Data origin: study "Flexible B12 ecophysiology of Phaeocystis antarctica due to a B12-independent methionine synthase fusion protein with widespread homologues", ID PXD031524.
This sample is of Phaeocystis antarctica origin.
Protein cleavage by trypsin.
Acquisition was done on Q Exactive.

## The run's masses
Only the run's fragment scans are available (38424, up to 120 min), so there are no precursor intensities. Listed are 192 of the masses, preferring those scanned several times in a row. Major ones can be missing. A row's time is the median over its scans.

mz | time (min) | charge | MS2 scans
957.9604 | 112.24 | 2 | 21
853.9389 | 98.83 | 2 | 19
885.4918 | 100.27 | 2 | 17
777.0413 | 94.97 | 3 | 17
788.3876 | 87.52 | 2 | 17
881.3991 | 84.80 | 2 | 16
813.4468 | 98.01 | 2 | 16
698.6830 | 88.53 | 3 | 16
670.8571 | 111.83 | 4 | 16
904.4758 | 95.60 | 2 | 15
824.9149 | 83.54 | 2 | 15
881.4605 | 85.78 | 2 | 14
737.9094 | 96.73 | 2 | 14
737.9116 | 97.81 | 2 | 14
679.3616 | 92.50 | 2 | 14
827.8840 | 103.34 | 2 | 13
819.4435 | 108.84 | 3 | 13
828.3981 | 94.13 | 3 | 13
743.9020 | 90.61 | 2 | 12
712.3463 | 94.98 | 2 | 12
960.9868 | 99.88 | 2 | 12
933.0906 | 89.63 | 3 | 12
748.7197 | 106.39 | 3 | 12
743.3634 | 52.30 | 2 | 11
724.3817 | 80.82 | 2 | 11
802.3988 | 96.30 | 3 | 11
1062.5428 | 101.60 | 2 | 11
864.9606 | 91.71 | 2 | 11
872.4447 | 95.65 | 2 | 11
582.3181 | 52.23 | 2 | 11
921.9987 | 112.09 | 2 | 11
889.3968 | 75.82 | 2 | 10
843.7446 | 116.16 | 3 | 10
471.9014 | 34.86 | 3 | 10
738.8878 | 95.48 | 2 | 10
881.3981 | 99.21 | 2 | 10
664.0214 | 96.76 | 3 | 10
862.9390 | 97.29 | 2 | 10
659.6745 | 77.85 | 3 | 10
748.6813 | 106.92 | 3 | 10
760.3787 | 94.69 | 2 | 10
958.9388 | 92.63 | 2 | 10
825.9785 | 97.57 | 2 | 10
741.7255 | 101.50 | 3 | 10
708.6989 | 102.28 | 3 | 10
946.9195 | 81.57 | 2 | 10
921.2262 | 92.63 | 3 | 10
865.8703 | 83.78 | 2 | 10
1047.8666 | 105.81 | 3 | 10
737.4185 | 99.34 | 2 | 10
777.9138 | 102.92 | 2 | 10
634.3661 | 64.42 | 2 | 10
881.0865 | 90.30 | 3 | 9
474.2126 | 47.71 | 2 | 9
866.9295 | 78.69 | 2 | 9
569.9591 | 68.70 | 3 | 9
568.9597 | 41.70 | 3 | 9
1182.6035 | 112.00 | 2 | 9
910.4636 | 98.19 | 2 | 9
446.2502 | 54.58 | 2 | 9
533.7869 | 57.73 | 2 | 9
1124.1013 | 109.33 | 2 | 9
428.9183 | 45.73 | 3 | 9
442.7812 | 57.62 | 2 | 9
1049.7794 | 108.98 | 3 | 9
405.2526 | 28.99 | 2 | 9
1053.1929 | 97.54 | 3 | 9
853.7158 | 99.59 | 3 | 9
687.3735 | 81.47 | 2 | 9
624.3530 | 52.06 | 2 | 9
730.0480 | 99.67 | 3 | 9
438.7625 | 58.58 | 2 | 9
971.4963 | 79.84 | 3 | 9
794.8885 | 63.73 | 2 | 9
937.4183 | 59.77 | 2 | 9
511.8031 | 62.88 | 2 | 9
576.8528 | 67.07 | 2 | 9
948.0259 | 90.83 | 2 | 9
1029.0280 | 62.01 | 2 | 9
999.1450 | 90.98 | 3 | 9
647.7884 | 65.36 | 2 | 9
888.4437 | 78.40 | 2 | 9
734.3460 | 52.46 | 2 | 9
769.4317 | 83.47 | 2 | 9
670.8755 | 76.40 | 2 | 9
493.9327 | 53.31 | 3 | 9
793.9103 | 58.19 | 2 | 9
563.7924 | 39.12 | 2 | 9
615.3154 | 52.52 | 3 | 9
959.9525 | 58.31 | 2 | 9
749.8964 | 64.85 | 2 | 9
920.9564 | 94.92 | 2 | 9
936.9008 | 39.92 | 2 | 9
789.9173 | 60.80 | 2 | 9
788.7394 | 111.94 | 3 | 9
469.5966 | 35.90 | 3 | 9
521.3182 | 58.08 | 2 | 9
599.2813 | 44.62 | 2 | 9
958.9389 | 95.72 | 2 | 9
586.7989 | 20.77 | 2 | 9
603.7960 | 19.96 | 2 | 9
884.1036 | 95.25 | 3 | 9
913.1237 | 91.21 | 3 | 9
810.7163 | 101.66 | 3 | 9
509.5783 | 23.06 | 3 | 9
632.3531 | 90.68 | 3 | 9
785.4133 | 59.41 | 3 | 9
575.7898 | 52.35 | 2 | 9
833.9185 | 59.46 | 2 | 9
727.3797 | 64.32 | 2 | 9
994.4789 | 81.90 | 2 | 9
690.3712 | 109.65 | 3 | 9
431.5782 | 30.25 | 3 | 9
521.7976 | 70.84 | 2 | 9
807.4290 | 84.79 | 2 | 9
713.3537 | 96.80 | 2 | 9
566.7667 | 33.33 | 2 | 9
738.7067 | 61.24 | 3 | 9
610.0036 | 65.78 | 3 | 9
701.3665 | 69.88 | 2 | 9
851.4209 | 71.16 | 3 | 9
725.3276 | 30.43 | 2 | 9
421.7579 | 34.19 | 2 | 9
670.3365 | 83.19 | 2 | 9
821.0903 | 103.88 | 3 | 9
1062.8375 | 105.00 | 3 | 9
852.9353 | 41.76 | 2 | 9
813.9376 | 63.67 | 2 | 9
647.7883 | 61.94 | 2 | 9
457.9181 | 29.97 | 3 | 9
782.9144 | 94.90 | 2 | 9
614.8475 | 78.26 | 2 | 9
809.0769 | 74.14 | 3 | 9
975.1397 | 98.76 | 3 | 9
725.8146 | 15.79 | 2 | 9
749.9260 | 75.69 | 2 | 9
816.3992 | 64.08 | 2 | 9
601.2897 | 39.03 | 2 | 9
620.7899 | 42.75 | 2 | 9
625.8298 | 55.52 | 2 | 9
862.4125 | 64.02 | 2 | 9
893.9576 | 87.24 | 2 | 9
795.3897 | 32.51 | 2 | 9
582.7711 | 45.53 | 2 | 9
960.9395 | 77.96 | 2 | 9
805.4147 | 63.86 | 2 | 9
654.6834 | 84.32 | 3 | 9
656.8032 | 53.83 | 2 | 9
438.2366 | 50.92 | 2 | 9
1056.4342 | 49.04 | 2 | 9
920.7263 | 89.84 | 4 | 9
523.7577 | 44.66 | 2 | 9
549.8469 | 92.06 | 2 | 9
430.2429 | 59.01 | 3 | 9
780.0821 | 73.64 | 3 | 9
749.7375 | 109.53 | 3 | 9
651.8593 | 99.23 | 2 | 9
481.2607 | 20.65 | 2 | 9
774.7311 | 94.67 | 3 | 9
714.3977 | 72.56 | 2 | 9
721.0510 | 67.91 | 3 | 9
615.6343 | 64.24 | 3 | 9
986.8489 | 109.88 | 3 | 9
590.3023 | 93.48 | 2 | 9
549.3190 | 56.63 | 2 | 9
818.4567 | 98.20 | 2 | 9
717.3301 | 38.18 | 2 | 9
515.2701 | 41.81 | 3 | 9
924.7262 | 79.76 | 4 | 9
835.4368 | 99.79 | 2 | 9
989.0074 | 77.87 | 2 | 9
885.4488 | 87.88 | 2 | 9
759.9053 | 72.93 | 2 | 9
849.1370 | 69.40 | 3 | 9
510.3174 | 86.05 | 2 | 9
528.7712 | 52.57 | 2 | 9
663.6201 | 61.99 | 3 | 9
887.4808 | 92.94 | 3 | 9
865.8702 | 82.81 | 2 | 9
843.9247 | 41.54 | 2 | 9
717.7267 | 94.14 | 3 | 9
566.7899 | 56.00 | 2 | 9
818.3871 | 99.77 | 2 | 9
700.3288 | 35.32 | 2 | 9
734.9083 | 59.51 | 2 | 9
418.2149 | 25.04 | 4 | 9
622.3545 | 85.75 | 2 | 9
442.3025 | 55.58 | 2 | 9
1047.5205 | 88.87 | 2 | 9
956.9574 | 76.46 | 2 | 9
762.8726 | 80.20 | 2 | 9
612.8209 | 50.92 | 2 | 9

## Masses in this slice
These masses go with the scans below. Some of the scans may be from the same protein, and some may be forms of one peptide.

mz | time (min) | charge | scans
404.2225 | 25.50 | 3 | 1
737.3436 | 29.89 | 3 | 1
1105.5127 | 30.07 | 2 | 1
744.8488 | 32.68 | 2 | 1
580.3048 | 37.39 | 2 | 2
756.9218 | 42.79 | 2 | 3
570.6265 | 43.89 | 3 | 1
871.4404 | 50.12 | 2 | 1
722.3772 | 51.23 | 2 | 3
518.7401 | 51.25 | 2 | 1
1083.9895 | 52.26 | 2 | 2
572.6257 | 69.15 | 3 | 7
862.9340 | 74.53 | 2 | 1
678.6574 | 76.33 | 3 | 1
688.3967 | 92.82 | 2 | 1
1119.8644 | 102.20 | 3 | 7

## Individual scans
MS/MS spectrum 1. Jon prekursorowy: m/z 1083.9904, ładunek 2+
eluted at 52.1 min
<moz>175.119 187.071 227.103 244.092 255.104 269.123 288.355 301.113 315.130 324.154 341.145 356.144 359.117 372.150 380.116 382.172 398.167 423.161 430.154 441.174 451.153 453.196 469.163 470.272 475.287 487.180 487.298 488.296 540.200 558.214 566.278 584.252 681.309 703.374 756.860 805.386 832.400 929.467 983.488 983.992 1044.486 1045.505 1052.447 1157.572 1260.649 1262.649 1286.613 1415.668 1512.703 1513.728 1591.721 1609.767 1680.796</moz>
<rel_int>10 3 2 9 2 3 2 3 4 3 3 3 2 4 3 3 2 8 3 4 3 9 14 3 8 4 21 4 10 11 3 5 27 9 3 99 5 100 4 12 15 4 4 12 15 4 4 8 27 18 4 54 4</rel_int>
Sequence: GAGDADAPPEELDPETDQALR (almost certain, 99%)
Annotated peaks: 175.119 [y1]; 187.071 [internal-DA]; 227.103 [internal-PE]; 244.092 [internal-DQ]; 301.113 [b4]; 315.130 [internal-DQA]; 324.154 [internal-PPE]; 356.144 [internal-PEE]; 359.117 [internal-GDAD]; 372.150 [b5]; 453.196 [internal-PPEE]; 469.163 [b6-H2O]; 470.272 [y4-NH3]; 487.180 [b6]; 487.298 [y4]; 540.200 [b7-H2O]; 558.214 [b7]; 566.278 [internal-PPEEL]; 584.252 [internal-PEELD]; 681.309 [internal-PPEELD]; 703.374 [y6]; 756.860 [y13++]; 805.386 [y14++]; 832.400 [y7]; 929.467 [y8]; 1044.486 [y9]; 1157.572 [y10]; 1286.613 [y11]; 1415.668 [y12]; 1512.703 [y13]; 1609.767 [y14]; 1680.796 [y15]

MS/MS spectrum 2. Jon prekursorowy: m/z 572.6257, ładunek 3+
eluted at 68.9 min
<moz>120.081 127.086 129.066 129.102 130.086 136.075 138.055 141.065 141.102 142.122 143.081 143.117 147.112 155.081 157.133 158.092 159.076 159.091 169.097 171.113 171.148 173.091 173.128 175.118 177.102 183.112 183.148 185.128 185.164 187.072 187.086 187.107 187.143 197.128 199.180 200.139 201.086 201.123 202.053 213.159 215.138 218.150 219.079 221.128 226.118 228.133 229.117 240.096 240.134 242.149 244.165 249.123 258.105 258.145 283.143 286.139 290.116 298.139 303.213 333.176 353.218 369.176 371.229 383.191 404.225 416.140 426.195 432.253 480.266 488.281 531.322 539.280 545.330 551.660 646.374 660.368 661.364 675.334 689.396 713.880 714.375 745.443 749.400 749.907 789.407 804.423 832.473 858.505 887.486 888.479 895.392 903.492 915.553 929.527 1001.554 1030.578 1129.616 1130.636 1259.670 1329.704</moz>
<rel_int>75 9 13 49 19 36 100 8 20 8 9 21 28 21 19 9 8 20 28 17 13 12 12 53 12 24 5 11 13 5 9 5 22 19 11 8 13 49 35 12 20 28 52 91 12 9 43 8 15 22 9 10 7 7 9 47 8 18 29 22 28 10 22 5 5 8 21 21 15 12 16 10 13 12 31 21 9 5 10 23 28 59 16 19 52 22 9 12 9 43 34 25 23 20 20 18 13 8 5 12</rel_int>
Sequence: AM(ox)APAEQLVEEVEKR (almost certain, 99%)
Annotated peaks: 155.081 [b2-CH4SO]; 158.092 [y1-NH3]; 175.118 [y1]; 219.079 [b2]; 226.118 [b3-CH4SO]; 290.116 [b3]; 303.213 [y2]; 432.253 [y3]; 531.322 [y4]; 660.368 [y5]; 713.880 [y12++]; 714.375 [y12++ 13C]; 749.400 [y13++]; 749.907 [y13++ 13C]; 789.407 [y6]; 888.479 [y7]; 1001.554 [y8]; 1129.616 [y9]; 1329.704 [y11]

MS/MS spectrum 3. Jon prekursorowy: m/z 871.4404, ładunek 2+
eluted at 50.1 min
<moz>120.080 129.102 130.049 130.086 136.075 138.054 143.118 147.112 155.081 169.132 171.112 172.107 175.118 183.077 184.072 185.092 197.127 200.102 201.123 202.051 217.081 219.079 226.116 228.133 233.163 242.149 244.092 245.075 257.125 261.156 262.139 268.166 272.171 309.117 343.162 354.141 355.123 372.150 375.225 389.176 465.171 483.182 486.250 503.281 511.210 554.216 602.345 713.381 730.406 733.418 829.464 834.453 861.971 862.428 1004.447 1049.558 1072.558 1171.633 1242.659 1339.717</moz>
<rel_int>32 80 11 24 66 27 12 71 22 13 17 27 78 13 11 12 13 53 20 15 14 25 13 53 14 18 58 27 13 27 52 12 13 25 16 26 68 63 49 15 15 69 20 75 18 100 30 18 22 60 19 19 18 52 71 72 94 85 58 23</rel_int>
Sequence: QAGDQAVNEVQVQLDK (almost certain, 99%)
Annotated peaks: 129.102 [y1-H2O]; 130.086 [y1-NH3]; 143.118 [internal-AV-CO]; 147.112 [y1]; 171.112 [internal-AV]; 172.107 [a2]; 183.077 [b2-NH3]; 200.102 [b2]; 228.133 [internal-VQ]; 242.149 [internal-QL]; 244.092 [internal-DQ]; 257.125 [b3]; 262.139 [y2]; 343.162 [internal-VNE]; 354.141 [b4-H2O]; 355.123 [b4-NH3]; 372.150 [b4]; 375.225 [y3]; 483.182 [b5-NH3]; 486.250 [y4-NH3]; 503.281 [y4]; 554.216 [b6-NH3]; 602.345 [y5]; 713.381 [y6-NH3]; 730.406 [y6]; 829.464 [y7]; 862.428 [prec-H2O++]; 1072.558 [y9]; 1171.633 [y10]; 1242.659 [y11]

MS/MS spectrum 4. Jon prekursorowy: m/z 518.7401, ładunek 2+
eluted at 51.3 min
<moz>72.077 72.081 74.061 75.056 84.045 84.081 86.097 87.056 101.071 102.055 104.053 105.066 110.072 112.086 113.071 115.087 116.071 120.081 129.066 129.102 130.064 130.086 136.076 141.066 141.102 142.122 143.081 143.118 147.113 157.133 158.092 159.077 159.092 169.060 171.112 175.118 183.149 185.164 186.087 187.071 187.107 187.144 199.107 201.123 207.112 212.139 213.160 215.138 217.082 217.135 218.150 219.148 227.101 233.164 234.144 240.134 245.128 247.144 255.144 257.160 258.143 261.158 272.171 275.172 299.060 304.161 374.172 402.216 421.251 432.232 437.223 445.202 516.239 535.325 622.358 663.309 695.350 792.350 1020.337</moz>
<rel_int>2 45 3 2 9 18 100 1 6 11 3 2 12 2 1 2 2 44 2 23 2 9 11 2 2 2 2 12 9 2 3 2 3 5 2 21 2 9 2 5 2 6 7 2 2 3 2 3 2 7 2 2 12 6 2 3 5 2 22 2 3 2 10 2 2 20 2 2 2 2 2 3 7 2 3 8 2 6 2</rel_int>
Sequence: FPEFPDER (almost certain, 99%)
Annotated peaks: 84.045 [Imm-E-H2O]; 102.055 [Imm-E]; 112.086 [Imm-R-NH3]; 120.081 [Imm-F]; 158.092 [y1-NH3]; 175.118 [y1]; 217.135 [a2]; 245.128 [b2]; 304.161 [y2]; 374.172 [b3]; 445.202 [y7++]; 516.239 [y4]; 663.309 [y5]; 792.350 [y6]

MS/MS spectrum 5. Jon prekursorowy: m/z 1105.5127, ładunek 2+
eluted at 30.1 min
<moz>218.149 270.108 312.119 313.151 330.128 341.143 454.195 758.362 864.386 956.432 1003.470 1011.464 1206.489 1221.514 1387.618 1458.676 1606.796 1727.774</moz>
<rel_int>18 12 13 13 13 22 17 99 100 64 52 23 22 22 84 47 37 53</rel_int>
Sequence: LGQPSPGDAPSAEGSTPAAADDAK (highly likely, 90%)
Annotated peaks: 218.149 [y2]; 270.108 [internal-PGD]; 313.151 [internal-QPS]; 341.143 [internal-PGDA]; 454.195 [internal-PSPGD]; 758.362 [y8]; 864.386 [y19++]; 956.432 [y21++]; 1003.470 [y11]; 1011.464 [y22-H2O++]; 1387.618 [y15]; 1458.676 [y16]; 1727.774 [y19]

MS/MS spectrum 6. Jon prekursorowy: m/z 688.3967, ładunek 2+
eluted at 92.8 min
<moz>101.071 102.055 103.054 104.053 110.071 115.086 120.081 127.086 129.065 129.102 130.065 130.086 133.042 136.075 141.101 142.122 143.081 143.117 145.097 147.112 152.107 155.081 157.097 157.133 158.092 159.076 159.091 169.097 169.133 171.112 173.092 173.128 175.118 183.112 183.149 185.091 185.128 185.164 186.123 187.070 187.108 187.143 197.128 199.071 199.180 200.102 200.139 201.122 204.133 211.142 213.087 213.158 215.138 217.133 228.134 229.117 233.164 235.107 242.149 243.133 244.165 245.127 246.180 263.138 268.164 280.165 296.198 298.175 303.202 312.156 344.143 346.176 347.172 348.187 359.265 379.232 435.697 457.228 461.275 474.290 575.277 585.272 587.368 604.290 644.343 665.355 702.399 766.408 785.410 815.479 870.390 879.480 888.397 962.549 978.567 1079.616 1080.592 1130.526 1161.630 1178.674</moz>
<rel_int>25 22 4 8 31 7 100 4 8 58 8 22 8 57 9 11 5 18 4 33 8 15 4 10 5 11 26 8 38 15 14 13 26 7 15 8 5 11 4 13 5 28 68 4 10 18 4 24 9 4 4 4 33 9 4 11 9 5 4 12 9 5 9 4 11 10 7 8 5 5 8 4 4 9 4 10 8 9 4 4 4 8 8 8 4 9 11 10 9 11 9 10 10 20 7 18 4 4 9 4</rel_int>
Sequence: LTAQFLDLDIVK (almost certain, 99%)
Annotated peaks: 101.071 [Imm-Q]; 120.081 [Imm-F]; 129.102 [y1-H2O]; 130.086 [y1-NH3]; 147.112 [y1]; 187.143 [a2]; 197.128 [b2-H2O]; 215.138 [b2]; 246.180 [y2]; 268.164 [b3-H2O]; 344.143 [internal-DLD]; 347.172 [internal-AQF]; 359.265 [y3]; 457.228 [internal-LDLD]; 474.290 [y4]; 587.368 [y5]; 702.399 [y6]; 815.479 [y7]; 962.549 [y8]; 1161.630 [y10]

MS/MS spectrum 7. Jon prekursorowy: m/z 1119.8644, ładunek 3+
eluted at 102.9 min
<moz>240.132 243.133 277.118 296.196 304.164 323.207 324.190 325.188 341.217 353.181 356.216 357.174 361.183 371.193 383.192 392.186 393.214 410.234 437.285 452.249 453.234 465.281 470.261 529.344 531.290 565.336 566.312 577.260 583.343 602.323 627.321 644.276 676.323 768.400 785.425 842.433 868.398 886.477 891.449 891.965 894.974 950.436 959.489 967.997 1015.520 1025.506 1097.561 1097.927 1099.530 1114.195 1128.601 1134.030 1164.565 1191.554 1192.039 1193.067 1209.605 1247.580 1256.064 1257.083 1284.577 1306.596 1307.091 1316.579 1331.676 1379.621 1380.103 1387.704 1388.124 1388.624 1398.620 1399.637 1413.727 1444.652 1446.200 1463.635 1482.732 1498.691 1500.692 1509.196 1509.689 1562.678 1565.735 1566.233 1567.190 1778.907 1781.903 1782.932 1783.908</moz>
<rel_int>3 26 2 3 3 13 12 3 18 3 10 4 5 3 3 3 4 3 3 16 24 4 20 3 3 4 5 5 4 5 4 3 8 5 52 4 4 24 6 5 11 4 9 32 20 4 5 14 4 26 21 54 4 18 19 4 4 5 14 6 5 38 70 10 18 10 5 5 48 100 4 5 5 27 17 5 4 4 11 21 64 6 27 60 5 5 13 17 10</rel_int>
Sequence: not identified

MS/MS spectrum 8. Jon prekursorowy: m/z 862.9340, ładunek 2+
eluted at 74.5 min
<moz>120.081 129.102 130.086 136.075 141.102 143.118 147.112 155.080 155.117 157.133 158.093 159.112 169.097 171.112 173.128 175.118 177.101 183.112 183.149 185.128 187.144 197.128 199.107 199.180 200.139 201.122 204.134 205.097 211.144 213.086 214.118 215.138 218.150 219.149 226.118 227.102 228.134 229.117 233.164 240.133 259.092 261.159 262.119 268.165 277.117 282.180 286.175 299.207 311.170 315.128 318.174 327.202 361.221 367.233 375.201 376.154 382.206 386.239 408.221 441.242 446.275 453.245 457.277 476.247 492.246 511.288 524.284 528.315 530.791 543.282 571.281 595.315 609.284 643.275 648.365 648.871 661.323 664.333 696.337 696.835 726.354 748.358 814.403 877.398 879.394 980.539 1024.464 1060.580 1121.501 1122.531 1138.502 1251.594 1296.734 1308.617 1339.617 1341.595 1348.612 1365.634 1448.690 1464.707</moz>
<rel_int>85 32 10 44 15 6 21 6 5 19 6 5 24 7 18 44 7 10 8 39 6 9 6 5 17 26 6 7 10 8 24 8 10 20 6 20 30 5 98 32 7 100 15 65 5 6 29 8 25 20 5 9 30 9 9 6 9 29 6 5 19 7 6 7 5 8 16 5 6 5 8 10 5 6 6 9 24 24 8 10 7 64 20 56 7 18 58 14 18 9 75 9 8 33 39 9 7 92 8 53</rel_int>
Sequence: IFVGGLNFESGQDSVR (almost certain, 99%)
Annotated peaks: 120.081 [Imm-F]; 143.118 [internal-GL-CO]; 158.093 [y1-NH3]; 171.112 [internal-GL]; 175.118 [y1]; 200.139 [internal-LN-CO]; 214.118 [internal-VGG]; 228.134 [internal-LN]; 233.164 [a2]; 261.159 [b2]; 262.119 [internal-NF]; 277.117 [internal-FE]; 327.202 [internal-VGGL]; 361.221 [y3]; 375.201 [internal-LNF]; 476.247 [y4]; 661.323 [y6]; 748.358 [y7]; 877.398 [y8]; 1024.464 [y9]; 1138.502 [y10]; 1251.594 [y11]; 1308.617 [y12]; 1348.612 [y13-NH3]; 1365.634 [y13]; 1464.707 [y14]

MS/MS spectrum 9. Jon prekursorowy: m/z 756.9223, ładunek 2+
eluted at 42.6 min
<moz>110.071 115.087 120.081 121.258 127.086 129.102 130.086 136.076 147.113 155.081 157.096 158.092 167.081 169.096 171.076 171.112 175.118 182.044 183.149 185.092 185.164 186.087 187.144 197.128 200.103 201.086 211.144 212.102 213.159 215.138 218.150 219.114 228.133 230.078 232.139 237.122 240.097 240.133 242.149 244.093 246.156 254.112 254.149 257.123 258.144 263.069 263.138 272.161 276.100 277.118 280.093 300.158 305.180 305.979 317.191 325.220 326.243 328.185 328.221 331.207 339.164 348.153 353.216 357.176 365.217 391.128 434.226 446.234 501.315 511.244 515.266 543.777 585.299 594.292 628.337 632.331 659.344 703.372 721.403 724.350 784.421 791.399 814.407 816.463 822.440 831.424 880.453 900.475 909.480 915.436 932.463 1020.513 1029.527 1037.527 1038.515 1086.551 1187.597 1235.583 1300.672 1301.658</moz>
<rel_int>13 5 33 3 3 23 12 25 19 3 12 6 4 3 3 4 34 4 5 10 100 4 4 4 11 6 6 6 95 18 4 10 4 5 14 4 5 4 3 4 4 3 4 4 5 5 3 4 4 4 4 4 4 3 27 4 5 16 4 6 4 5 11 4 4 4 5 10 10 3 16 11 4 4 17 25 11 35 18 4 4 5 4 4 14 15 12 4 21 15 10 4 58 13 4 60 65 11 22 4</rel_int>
Sequence: VIITGPTQASVEAAR (almost certain, 99%)
Annotated peaks: 127.086 [internal-GP-CO]; 155.081 [internal-GP]; 158.092 [y1-NH3]; 175.118 [y1]; 185.164 [a2]; 187.144 [internal-IT-CO]; 197.128 [internal-IT-H2O]; 200.103 [internal-QA]; 201.086 [internal-EA]; 213.159 [b2]; 215.138 [internal-IT]; 240.133 [internal-ASV-H2O]; 246.156 [y2]; 254.149 [internal-ITG-H2O]; 258.144 [internal-ASV]; 272.161 [internal-ITG]; 317.191 [y3]; 326.243 [b3]; 328.221 [internal-IIT]; 357.176 [internal-TGPT]; 446.234 [y4]; 515.266 [y10++]; 543.777 [y11++]; 585.299 [y12-H2O++]; 632.331 [y6]; 703.372 [y7]; 814.407 [y8-NH3]; 831.424 [y8]; 915.436 [y9-NH3]; 932.463 [y9]; 1029.527 [y10]; 1086.551 [y11]; 1187.597 [y12]; 1300.672 [y13]

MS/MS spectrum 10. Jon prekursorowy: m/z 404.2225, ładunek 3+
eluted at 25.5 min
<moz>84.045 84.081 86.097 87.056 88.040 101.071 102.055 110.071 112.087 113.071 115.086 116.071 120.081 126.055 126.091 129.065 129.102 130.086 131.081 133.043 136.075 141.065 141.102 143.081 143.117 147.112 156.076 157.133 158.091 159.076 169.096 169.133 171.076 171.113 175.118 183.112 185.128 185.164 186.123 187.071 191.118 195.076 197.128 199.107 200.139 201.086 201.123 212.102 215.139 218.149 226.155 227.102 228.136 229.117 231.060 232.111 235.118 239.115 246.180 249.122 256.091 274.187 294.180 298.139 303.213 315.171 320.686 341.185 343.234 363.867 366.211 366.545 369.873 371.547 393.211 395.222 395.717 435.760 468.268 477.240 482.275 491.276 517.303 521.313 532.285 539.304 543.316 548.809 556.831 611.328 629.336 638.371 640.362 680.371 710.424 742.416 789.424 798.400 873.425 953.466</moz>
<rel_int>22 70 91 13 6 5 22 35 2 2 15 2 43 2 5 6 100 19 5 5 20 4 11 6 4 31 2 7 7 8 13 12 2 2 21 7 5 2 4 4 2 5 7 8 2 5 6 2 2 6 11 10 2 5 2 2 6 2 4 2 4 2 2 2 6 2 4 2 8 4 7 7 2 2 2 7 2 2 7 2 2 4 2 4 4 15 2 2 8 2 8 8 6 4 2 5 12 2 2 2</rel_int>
Sequence: NPELKPHTFK (almost certain, 99%)
Annotated peaks: 84.045 [Imm-E-H2O]; 84.081 [Imm-K-NH3]; 86.097 [Imm-L/I]; 87.056 [a1]; 102.055 [Imm-E]; 110.071 [Imm-H]; 120.081 [Imm-F]; 129.102 [y1-H2O]; 130.086 [y1-NH3]; 147.112 [y1]; 195.076 [b2-NH3]; 212.102 [b2]; 294.180 [y2]; 315.171 [y5++]; 366.211 [y9+++]; 366.545 [y9+++ 13C]; 395.222 [y3]; 435.760 [y7++]; 491.276 [y8-H2O++]; 532.285 [y4]; 548.809 [y9++]; 611.328 [y5-H2O]; 629.336 [y5]

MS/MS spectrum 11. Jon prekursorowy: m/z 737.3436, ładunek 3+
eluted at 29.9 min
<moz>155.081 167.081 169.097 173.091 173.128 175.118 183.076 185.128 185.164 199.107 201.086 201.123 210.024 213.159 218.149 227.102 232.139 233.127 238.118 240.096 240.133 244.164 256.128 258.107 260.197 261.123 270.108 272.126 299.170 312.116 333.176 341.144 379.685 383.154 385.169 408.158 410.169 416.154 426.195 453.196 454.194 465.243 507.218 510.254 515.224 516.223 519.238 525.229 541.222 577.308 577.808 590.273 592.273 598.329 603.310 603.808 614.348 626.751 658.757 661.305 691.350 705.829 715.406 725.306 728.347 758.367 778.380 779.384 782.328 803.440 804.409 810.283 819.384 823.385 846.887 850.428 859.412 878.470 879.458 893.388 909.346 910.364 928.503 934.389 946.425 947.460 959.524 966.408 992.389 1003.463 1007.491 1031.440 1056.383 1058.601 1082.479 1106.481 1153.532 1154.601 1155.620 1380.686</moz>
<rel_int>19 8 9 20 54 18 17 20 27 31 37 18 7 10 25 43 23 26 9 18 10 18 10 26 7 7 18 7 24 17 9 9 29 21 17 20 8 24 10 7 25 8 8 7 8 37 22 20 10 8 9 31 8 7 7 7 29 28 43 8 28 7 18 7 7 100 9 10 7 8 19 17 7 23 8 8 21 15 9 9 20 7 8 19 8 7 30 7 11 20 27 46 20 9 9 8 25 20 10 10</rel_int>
The same neutral mass as scan 5, at another charge and at about the same time. Shared peaks include scan 5's y2, y8 and y11.
Sequence: LGQPSPGDAPSAEGSTPAAADDAK (highly likely, 90%)
Annotated peaks: 201.123 [y2-NH3]; 218.149 [y2]; 238.118 [internal-APS-H2O]; 240.096 [internal-AEG-H2O]; 240.133 [internal-PAA]; 256.128 [internal-APS]; 258.107 [internal-AEG]; 270.108 [internal-PGD]; 299.170 [b3]; 333.176 [y3]; 341.144 [internal-PGDA]; 379.685 [y8++]; 385.169 [internal-PSAE]; 426.195 [internal-PAAAD]; 454.194 [internal-PSPGD]; 465.243 [b5-H2O]; 519.238 [y5]; 525.229 [internal-PSPGDA]; 541.222 [internal-PAAADD]; 590.273 [y6]; 661.305 [y7]; 758.367 [y8]; 823.385 [b9]; 859.412 [y9]; 1003.463 [y11]; 1007.491 [b11]

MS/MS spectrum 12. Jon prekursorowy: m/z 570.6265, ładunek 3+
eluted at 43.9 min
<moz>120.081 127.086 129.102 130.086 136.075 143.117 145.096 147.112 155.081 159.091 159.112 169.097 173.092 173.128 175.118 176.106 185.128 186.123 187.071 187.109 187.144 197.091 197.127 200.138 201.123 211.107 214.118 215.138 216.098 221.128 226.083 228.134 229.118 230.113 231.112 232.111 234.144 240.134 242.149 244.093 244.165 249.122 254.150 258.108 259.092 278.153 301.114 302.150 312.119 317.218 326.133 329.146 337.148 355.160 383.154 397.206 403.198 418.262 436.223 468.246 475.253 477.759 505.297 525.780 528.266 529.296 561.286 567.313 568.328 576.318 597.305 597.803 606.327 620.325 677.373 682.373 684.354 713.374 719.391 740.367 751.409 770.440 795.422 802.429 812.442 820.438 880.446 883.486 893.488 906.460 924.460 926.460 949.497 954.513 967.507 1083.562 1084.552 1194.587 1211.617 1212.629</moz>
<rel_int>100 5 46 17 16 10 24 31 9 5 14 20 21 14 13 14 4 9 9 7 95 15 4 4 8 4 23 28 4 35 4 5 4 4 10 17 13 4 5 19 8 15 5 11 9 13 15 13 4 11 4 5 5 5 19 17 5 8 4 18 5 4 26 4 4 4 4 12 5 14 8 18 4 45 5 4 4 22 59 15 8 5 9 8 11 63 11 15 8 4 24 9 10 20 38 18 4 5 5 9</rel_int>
Sequence: VNEGVQEAAVHNALMK (almost certain, 99%)
Annotated peaks: 129.102 [y1-H2O]; 130.086 [y1-NH3]; 147.112 [y1]; 186.123 [a2]; 197.091 [b2-NH3]; 214.118 [b2]; 242.149 [internal-AAV]; 278.153 [y2]; 301.114 [internal-NEG]; 326.133 [b3-NH3]; 329.146 [internal-QEA]; 383.154 [b4-NH3]; 477.759 [y9++]; 576.318 [y5]; 597.305 [y11-H2O++]; 597.803 [y11-NH3++]; 684.354 [y13++]; 713.374 [y6]; 740.367 [y14-NH3++]; 795.422 [y7-NH3]; 812.442 [y7]; 883.486 [y8]; 954.513 [y9]; 1083.562 [y10]; 1194.587 [y11-NH3]; 1211.617 [y11]

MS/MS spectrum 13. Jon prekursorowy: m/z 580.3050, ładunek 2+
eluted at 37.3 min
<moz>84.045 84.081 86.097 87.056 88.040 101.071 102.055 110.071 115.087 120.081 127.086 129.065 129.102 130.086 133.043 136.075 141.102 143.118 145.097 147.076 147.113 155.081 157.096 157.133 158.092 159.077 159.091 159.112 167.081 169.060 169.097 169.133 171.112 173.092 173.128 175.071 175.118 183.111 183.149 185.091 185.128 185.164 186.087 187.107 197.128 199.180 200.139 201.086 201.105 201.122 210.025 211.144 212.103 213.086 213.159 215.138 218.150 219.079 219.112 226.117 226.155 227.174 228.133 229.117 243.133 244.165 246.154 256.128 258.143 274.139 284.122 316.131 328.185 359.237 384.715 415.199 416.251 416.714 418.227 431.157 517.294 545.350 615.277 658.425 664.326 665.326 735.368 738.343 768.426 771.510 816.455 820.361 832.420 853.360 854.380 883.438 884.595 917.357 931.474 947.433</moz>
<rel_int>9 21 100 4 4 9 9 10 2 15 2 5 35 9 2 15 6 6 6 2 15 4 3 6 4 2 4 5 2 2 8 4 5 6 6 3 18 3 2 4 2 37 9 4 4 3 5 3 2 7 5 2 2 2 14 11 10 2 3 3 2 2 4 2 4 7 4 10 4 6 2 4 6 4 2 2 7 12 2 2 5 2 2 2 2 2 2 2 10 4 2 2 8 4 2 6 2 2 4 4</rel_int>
Sequence: VLDPAM(ox)VAEAK (almost certain, 99%)
Annotated peaks: 84.045 [Imm-E-H2O]; 84.081 [Imm-K-NH3]; 86.097 [Imm-L/I]; 88.040 [Imm-D]; 102.055 [Imm-E]; 129.102 [y1-H2O]; 130.086 [y1-NH3]; 147.113 [y1]; 185.164 [a2]; 200.139 [y2-H2O]; 201.122 [y2-NH3]; 213.159 [b2]; 218.150 [y2]; 284.122 [internal-DPA]; 316.131 [internal-PAM(ox)]; 328.185 [b3]; 384.715 [y8-CH4SO++]; 415.199 [internal-PAM(ox)V]; 416.714 [y8++]; 418.227 [y4]; 431.157 [internal-DPAM(ox)]; 517.294 [y5]; 615.277 [internal-PAM(ox)VAE]; 664.326 [y6]; 735.368 [y7]; 768.426 [y8-CH4SO]; 832.420 [y8]

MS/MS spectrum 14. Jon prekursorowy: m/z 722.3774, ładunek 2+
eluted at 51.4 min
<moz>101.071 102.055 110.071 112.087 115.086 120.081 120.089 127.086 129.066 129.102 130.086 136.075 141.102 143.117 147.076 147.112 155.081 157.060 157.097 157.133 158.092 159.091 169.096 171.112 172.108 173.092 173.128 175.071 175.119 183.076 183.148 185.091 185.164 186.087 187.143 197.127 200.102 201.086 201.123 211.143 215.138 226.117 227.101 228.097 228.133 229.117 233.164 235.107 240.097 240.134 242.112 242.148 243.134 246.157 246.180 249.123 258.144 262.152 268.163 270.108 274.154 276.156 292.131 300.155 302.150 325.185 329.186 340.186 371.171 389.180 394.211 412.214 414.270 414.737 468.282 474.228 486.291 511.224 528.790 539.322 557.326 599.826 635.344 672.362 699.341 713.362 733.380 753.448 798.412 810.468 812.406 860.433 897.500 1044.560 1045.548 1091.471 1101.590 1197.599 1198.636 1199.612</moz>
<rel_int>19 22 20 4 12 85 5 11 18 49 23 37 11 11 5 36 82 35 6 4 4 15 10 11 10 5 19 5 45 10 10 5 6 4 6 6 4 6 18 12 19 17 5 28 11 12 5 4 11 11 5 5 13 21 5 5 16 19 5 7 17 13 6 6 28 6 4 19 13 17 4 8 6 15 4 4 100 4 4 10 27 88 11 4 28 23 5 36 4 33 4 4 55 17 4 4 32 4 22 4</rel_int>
Sequence: SSAPGFSGPVAPLEK (almost certain, 99%)
Annotated peaks: 102.055 [Imm-E]; 120.081 [Imm-F]; 127.086 [internal-PG-CO]; 129.102 [y1-H2O]; 130.086 [y1-NH3]; 141.102 [internal-AP-CO]; 143.117 [internal-VA-CO]; 147.076 [a2]; 147.112 [y1]; 155.081 [internal-PG]; 157.060 [b2-H2O]; 169.096 [internal-AP]; 171.112 [internal-VA]; 175.071 [b2]; 183.148 [internal-PL-CO]; 197.127 [internal-PV]; 211.143 [internal-PL]; 215.138 [internal-LE-CO]; 226.117 [internal-APG]; 228.097 [b3-H2O]; 235.107 [internal-FS]; 242.112 [internal-SGP]; 243.134 [internal-LE]; 258.144 [y2-H2O]; 268.163 [internal-PVA]; 276.156 [y2]; 292.131 [internal-GFS]; 302.150 [internal-PGF]; 325.185 [internal-GPVA]; 340.186 [internal-PLE]; 389.180 [internal-PGFS]; 468.282 [y4-H2O]; 486.291 [y4]; 539.322 [y5-H2O]; 557.326 [y5]; 599.826 [y12++]; 635.344 [y13++]; 753.448 [y7]; 810.468 [y8]; 897.500 [y9]; 1044.560 [y10]; 1101.590 [y11]; 1198.636 [y12]

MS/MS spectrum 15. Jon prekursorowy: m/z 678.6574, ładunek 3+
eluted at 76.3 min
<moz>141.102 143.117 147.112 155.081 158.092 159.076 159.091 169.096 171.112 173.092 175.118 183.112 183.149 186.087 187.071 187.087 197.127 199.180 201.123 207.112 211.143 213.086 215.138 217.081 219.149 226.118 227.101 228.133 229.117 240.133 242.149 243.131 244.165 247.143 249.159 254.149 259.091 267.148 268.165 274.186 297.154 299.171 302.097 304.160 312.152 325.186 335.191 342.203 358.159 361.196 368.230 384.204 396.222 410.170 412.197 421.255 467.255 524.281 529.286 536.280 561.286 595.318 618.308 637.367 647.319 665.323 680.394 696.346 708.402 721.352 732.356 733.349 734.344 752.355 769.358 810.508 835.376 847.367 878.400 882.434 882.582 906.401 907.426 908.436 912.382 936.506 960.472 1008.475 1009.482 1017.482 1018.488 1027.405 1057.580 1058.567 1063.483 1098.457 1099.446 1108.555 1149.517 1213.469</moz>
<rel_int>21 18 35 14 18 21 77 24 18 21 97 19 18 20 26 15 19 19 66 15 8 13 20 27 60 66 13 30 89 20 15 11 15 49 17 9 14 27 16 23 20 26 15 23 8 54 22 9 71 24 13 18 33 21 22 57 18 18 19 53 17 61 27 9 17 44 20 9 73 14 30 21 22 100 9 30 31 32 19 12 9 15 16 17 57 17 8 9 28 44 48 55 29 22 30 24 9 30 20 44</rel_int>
Sequence: APQVAGALLDADC(cam)SEDFVR (almost certain, 99%)
Annotated peaks: 141.102 [a2]; 158.092 [y1-NH3]; 169.096 [b2]; 175.118 [y1]; 228.133 [internal-VAG]; 242.149 [internal-GAL]; 274.186 [y2]; 297.154 [b3]; 299.171 [internal-QVA]; 302.097 [internal-DAD]; 325.186 [internal-PQV]; 342.203 [internal-LLD]; 368.230 [a4]; 396.222 [b4]; 421.255 [y3]; 467.255 [b5]; 524.281 [b6]; 536.280 [y4]; 595.318 [b7]; 647.319 [y5-H2O]; 665.323 [y5]; 708.402 [b8]; 734.344 [y6-H2O]; 752.355 [y6]; 912.382 [y7]; 936.506 [b10]; 1017.482 [prec++]; 1027.405 [y8]; 1098.457 [y9]; 1213.469 [y10]

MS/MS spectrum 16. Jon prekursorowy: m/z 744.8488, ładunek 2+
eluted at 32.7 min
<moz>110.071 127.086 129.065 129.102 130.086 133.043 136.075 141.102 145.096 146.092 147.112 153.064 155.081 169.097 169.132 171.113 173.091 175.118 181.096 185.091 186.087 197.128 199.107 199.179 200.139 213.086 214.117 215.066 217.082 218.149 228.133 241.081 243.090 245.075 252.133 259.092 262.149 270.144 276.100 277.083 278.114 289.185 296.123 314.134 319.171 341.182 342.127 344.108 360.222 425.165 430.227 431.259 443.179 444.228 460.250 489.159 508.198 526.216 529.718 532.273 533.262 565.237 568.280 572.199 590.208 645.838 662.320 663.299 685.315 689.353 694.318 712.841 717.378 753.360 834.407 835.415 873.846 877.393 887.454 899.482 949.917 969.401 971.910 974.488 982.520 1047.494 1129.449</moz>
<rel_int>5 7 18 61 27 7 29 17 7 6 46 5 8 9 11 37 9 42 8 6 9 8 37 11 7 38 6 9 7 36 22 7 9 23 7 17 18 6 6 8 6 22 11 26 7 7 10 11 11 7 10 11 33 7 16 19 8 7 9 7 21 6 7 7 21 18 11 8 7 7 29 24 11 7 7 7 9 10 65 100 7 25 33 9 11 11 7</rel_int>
Sequence: TPDEM(ox)PELEAAAAK (almost certain, 99%)
Annotated peaks: 129.102 [y1-H2O]; 130.086 [y1-NH3]; 147.112 [y1]; 171.113 [a2]; 181.096 [b2-H2O]; 199.107 [b2]; 200.139 [y2-H2O]; 214.117 [internal-AAA]; 218.149 [y2]; 289.185 [y3]; 296.123 [b3-H2O]; 314.134 [b3]; 342.127 [internal-PDE]; 360.222 [y4]; 425.165 [b4-H2O]; 431.259 [y5]; 443.179 [b4]; 489.159 [internal-PDEM(ox)]; 572.199 [b5-H2O]; 590.208 [b5]; 662.320 [y13-CH4SO++]; 685.315 [y13-H2O++]; 694.318 [y13++]; 712.841 [prec-CH4SO++]; 899.482 [y9]; 982.520 [y10-CH4SO]

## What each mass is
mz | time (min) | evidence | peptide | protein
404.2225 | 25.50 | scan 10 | NPELKPHTFK | MIF4G domain-containing protein (A0A7S0HFH4)
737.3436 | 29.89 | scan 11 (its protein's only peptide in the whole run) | LGQPSPGDAPSAEGSTPAAADDAK | Uncharacterized protein (A0A7S0F2U2) (rests on one peptide)
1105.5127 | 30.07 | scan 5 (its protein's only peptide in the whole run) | LGQPSPGDAPSAEGSTPAAADDAK | Uncharacterized protein (A0A7S0F2U2) (rests on one peptide)
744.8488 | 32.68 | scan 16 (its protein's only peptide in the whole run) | TPDEM(ox)PELEAAAAK | WW domain-containing protein (A0A7S0HC53) (rests on one peptide)
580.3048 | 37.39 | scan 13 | VLDPAM(ox)VAEAK | MIF4G domain-containing protein (A0A7S0HFH4)
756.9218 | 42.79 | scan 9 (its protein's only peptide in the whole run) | VIITGPTQASVEAAR | Agenet-like domain-containing protein (A0A7S0HT21) (rests on one peptide)
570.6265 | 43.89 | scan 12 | VNEGVQEAAVHNALMK | Clathrin heavy chain (A0A7S0HVD5)
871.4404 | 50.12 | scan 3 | QAGDQAVNEVQVQLDK | Band 7 domain-containing protein (A0A7S0EDM3)
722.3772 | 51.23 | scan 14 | SSAPGFSGPVAPLEK | MIF4G domain-containing protein (A0A7S0HFH4)
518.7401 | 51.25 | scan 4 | FPEFPDER | MIF4G domain-containing protein (A0A7S0HFH4)
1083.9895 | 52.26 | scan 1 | GAGDADAPPEELDPETDQALR | Band 7 domain-containing protein (A0A7S0EDM3)
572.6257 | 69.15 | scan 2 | AM(ox)APAEQLVEEVEKR | Clathrin heavy chain (A0A7S0HVD5)
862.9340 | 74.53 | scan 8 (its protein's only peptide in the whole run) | IFVGGLNFESGQDSVR | RRM domain-containing protein (A0A7S0EJ27) (rests on one peptide)
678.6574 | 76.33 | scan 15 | APQVAGALLDADC(cam)SEDFVR | Clathrin heavy chain (A0A7S0HVD5)
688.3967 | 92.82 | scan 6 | LTAQFLDLDIVK | MIF4G domain-containing protein (A0A7S0HFH4)
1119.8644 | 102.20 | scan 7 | no label | -

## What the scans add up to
- Scans 1 and 3: 2 peptides of Band 7 domain-containing protein (PANT1444_LOCUS6612, A0A7S0EDM3). These scans cover residues 212-232 and 336-351 of its 503 residues.
- Scans 2, 12 and 15: 3 peptides of Clathrin heavy chain (PANT1444_LOCUS15705, A0A7S0HVD5). These scans cover residues 131-149, 157-171 and 185-200 of its 342 residues.
- Scans 4, 6, 10, 13 and 14: 5 peptides of MIF4G domain-containing protein (PANT1444_LOCUS5558, A0A7S0HFH4). These scans cover residues 50-64, 105-116, 152-169 and 319-329 of its 359 residues.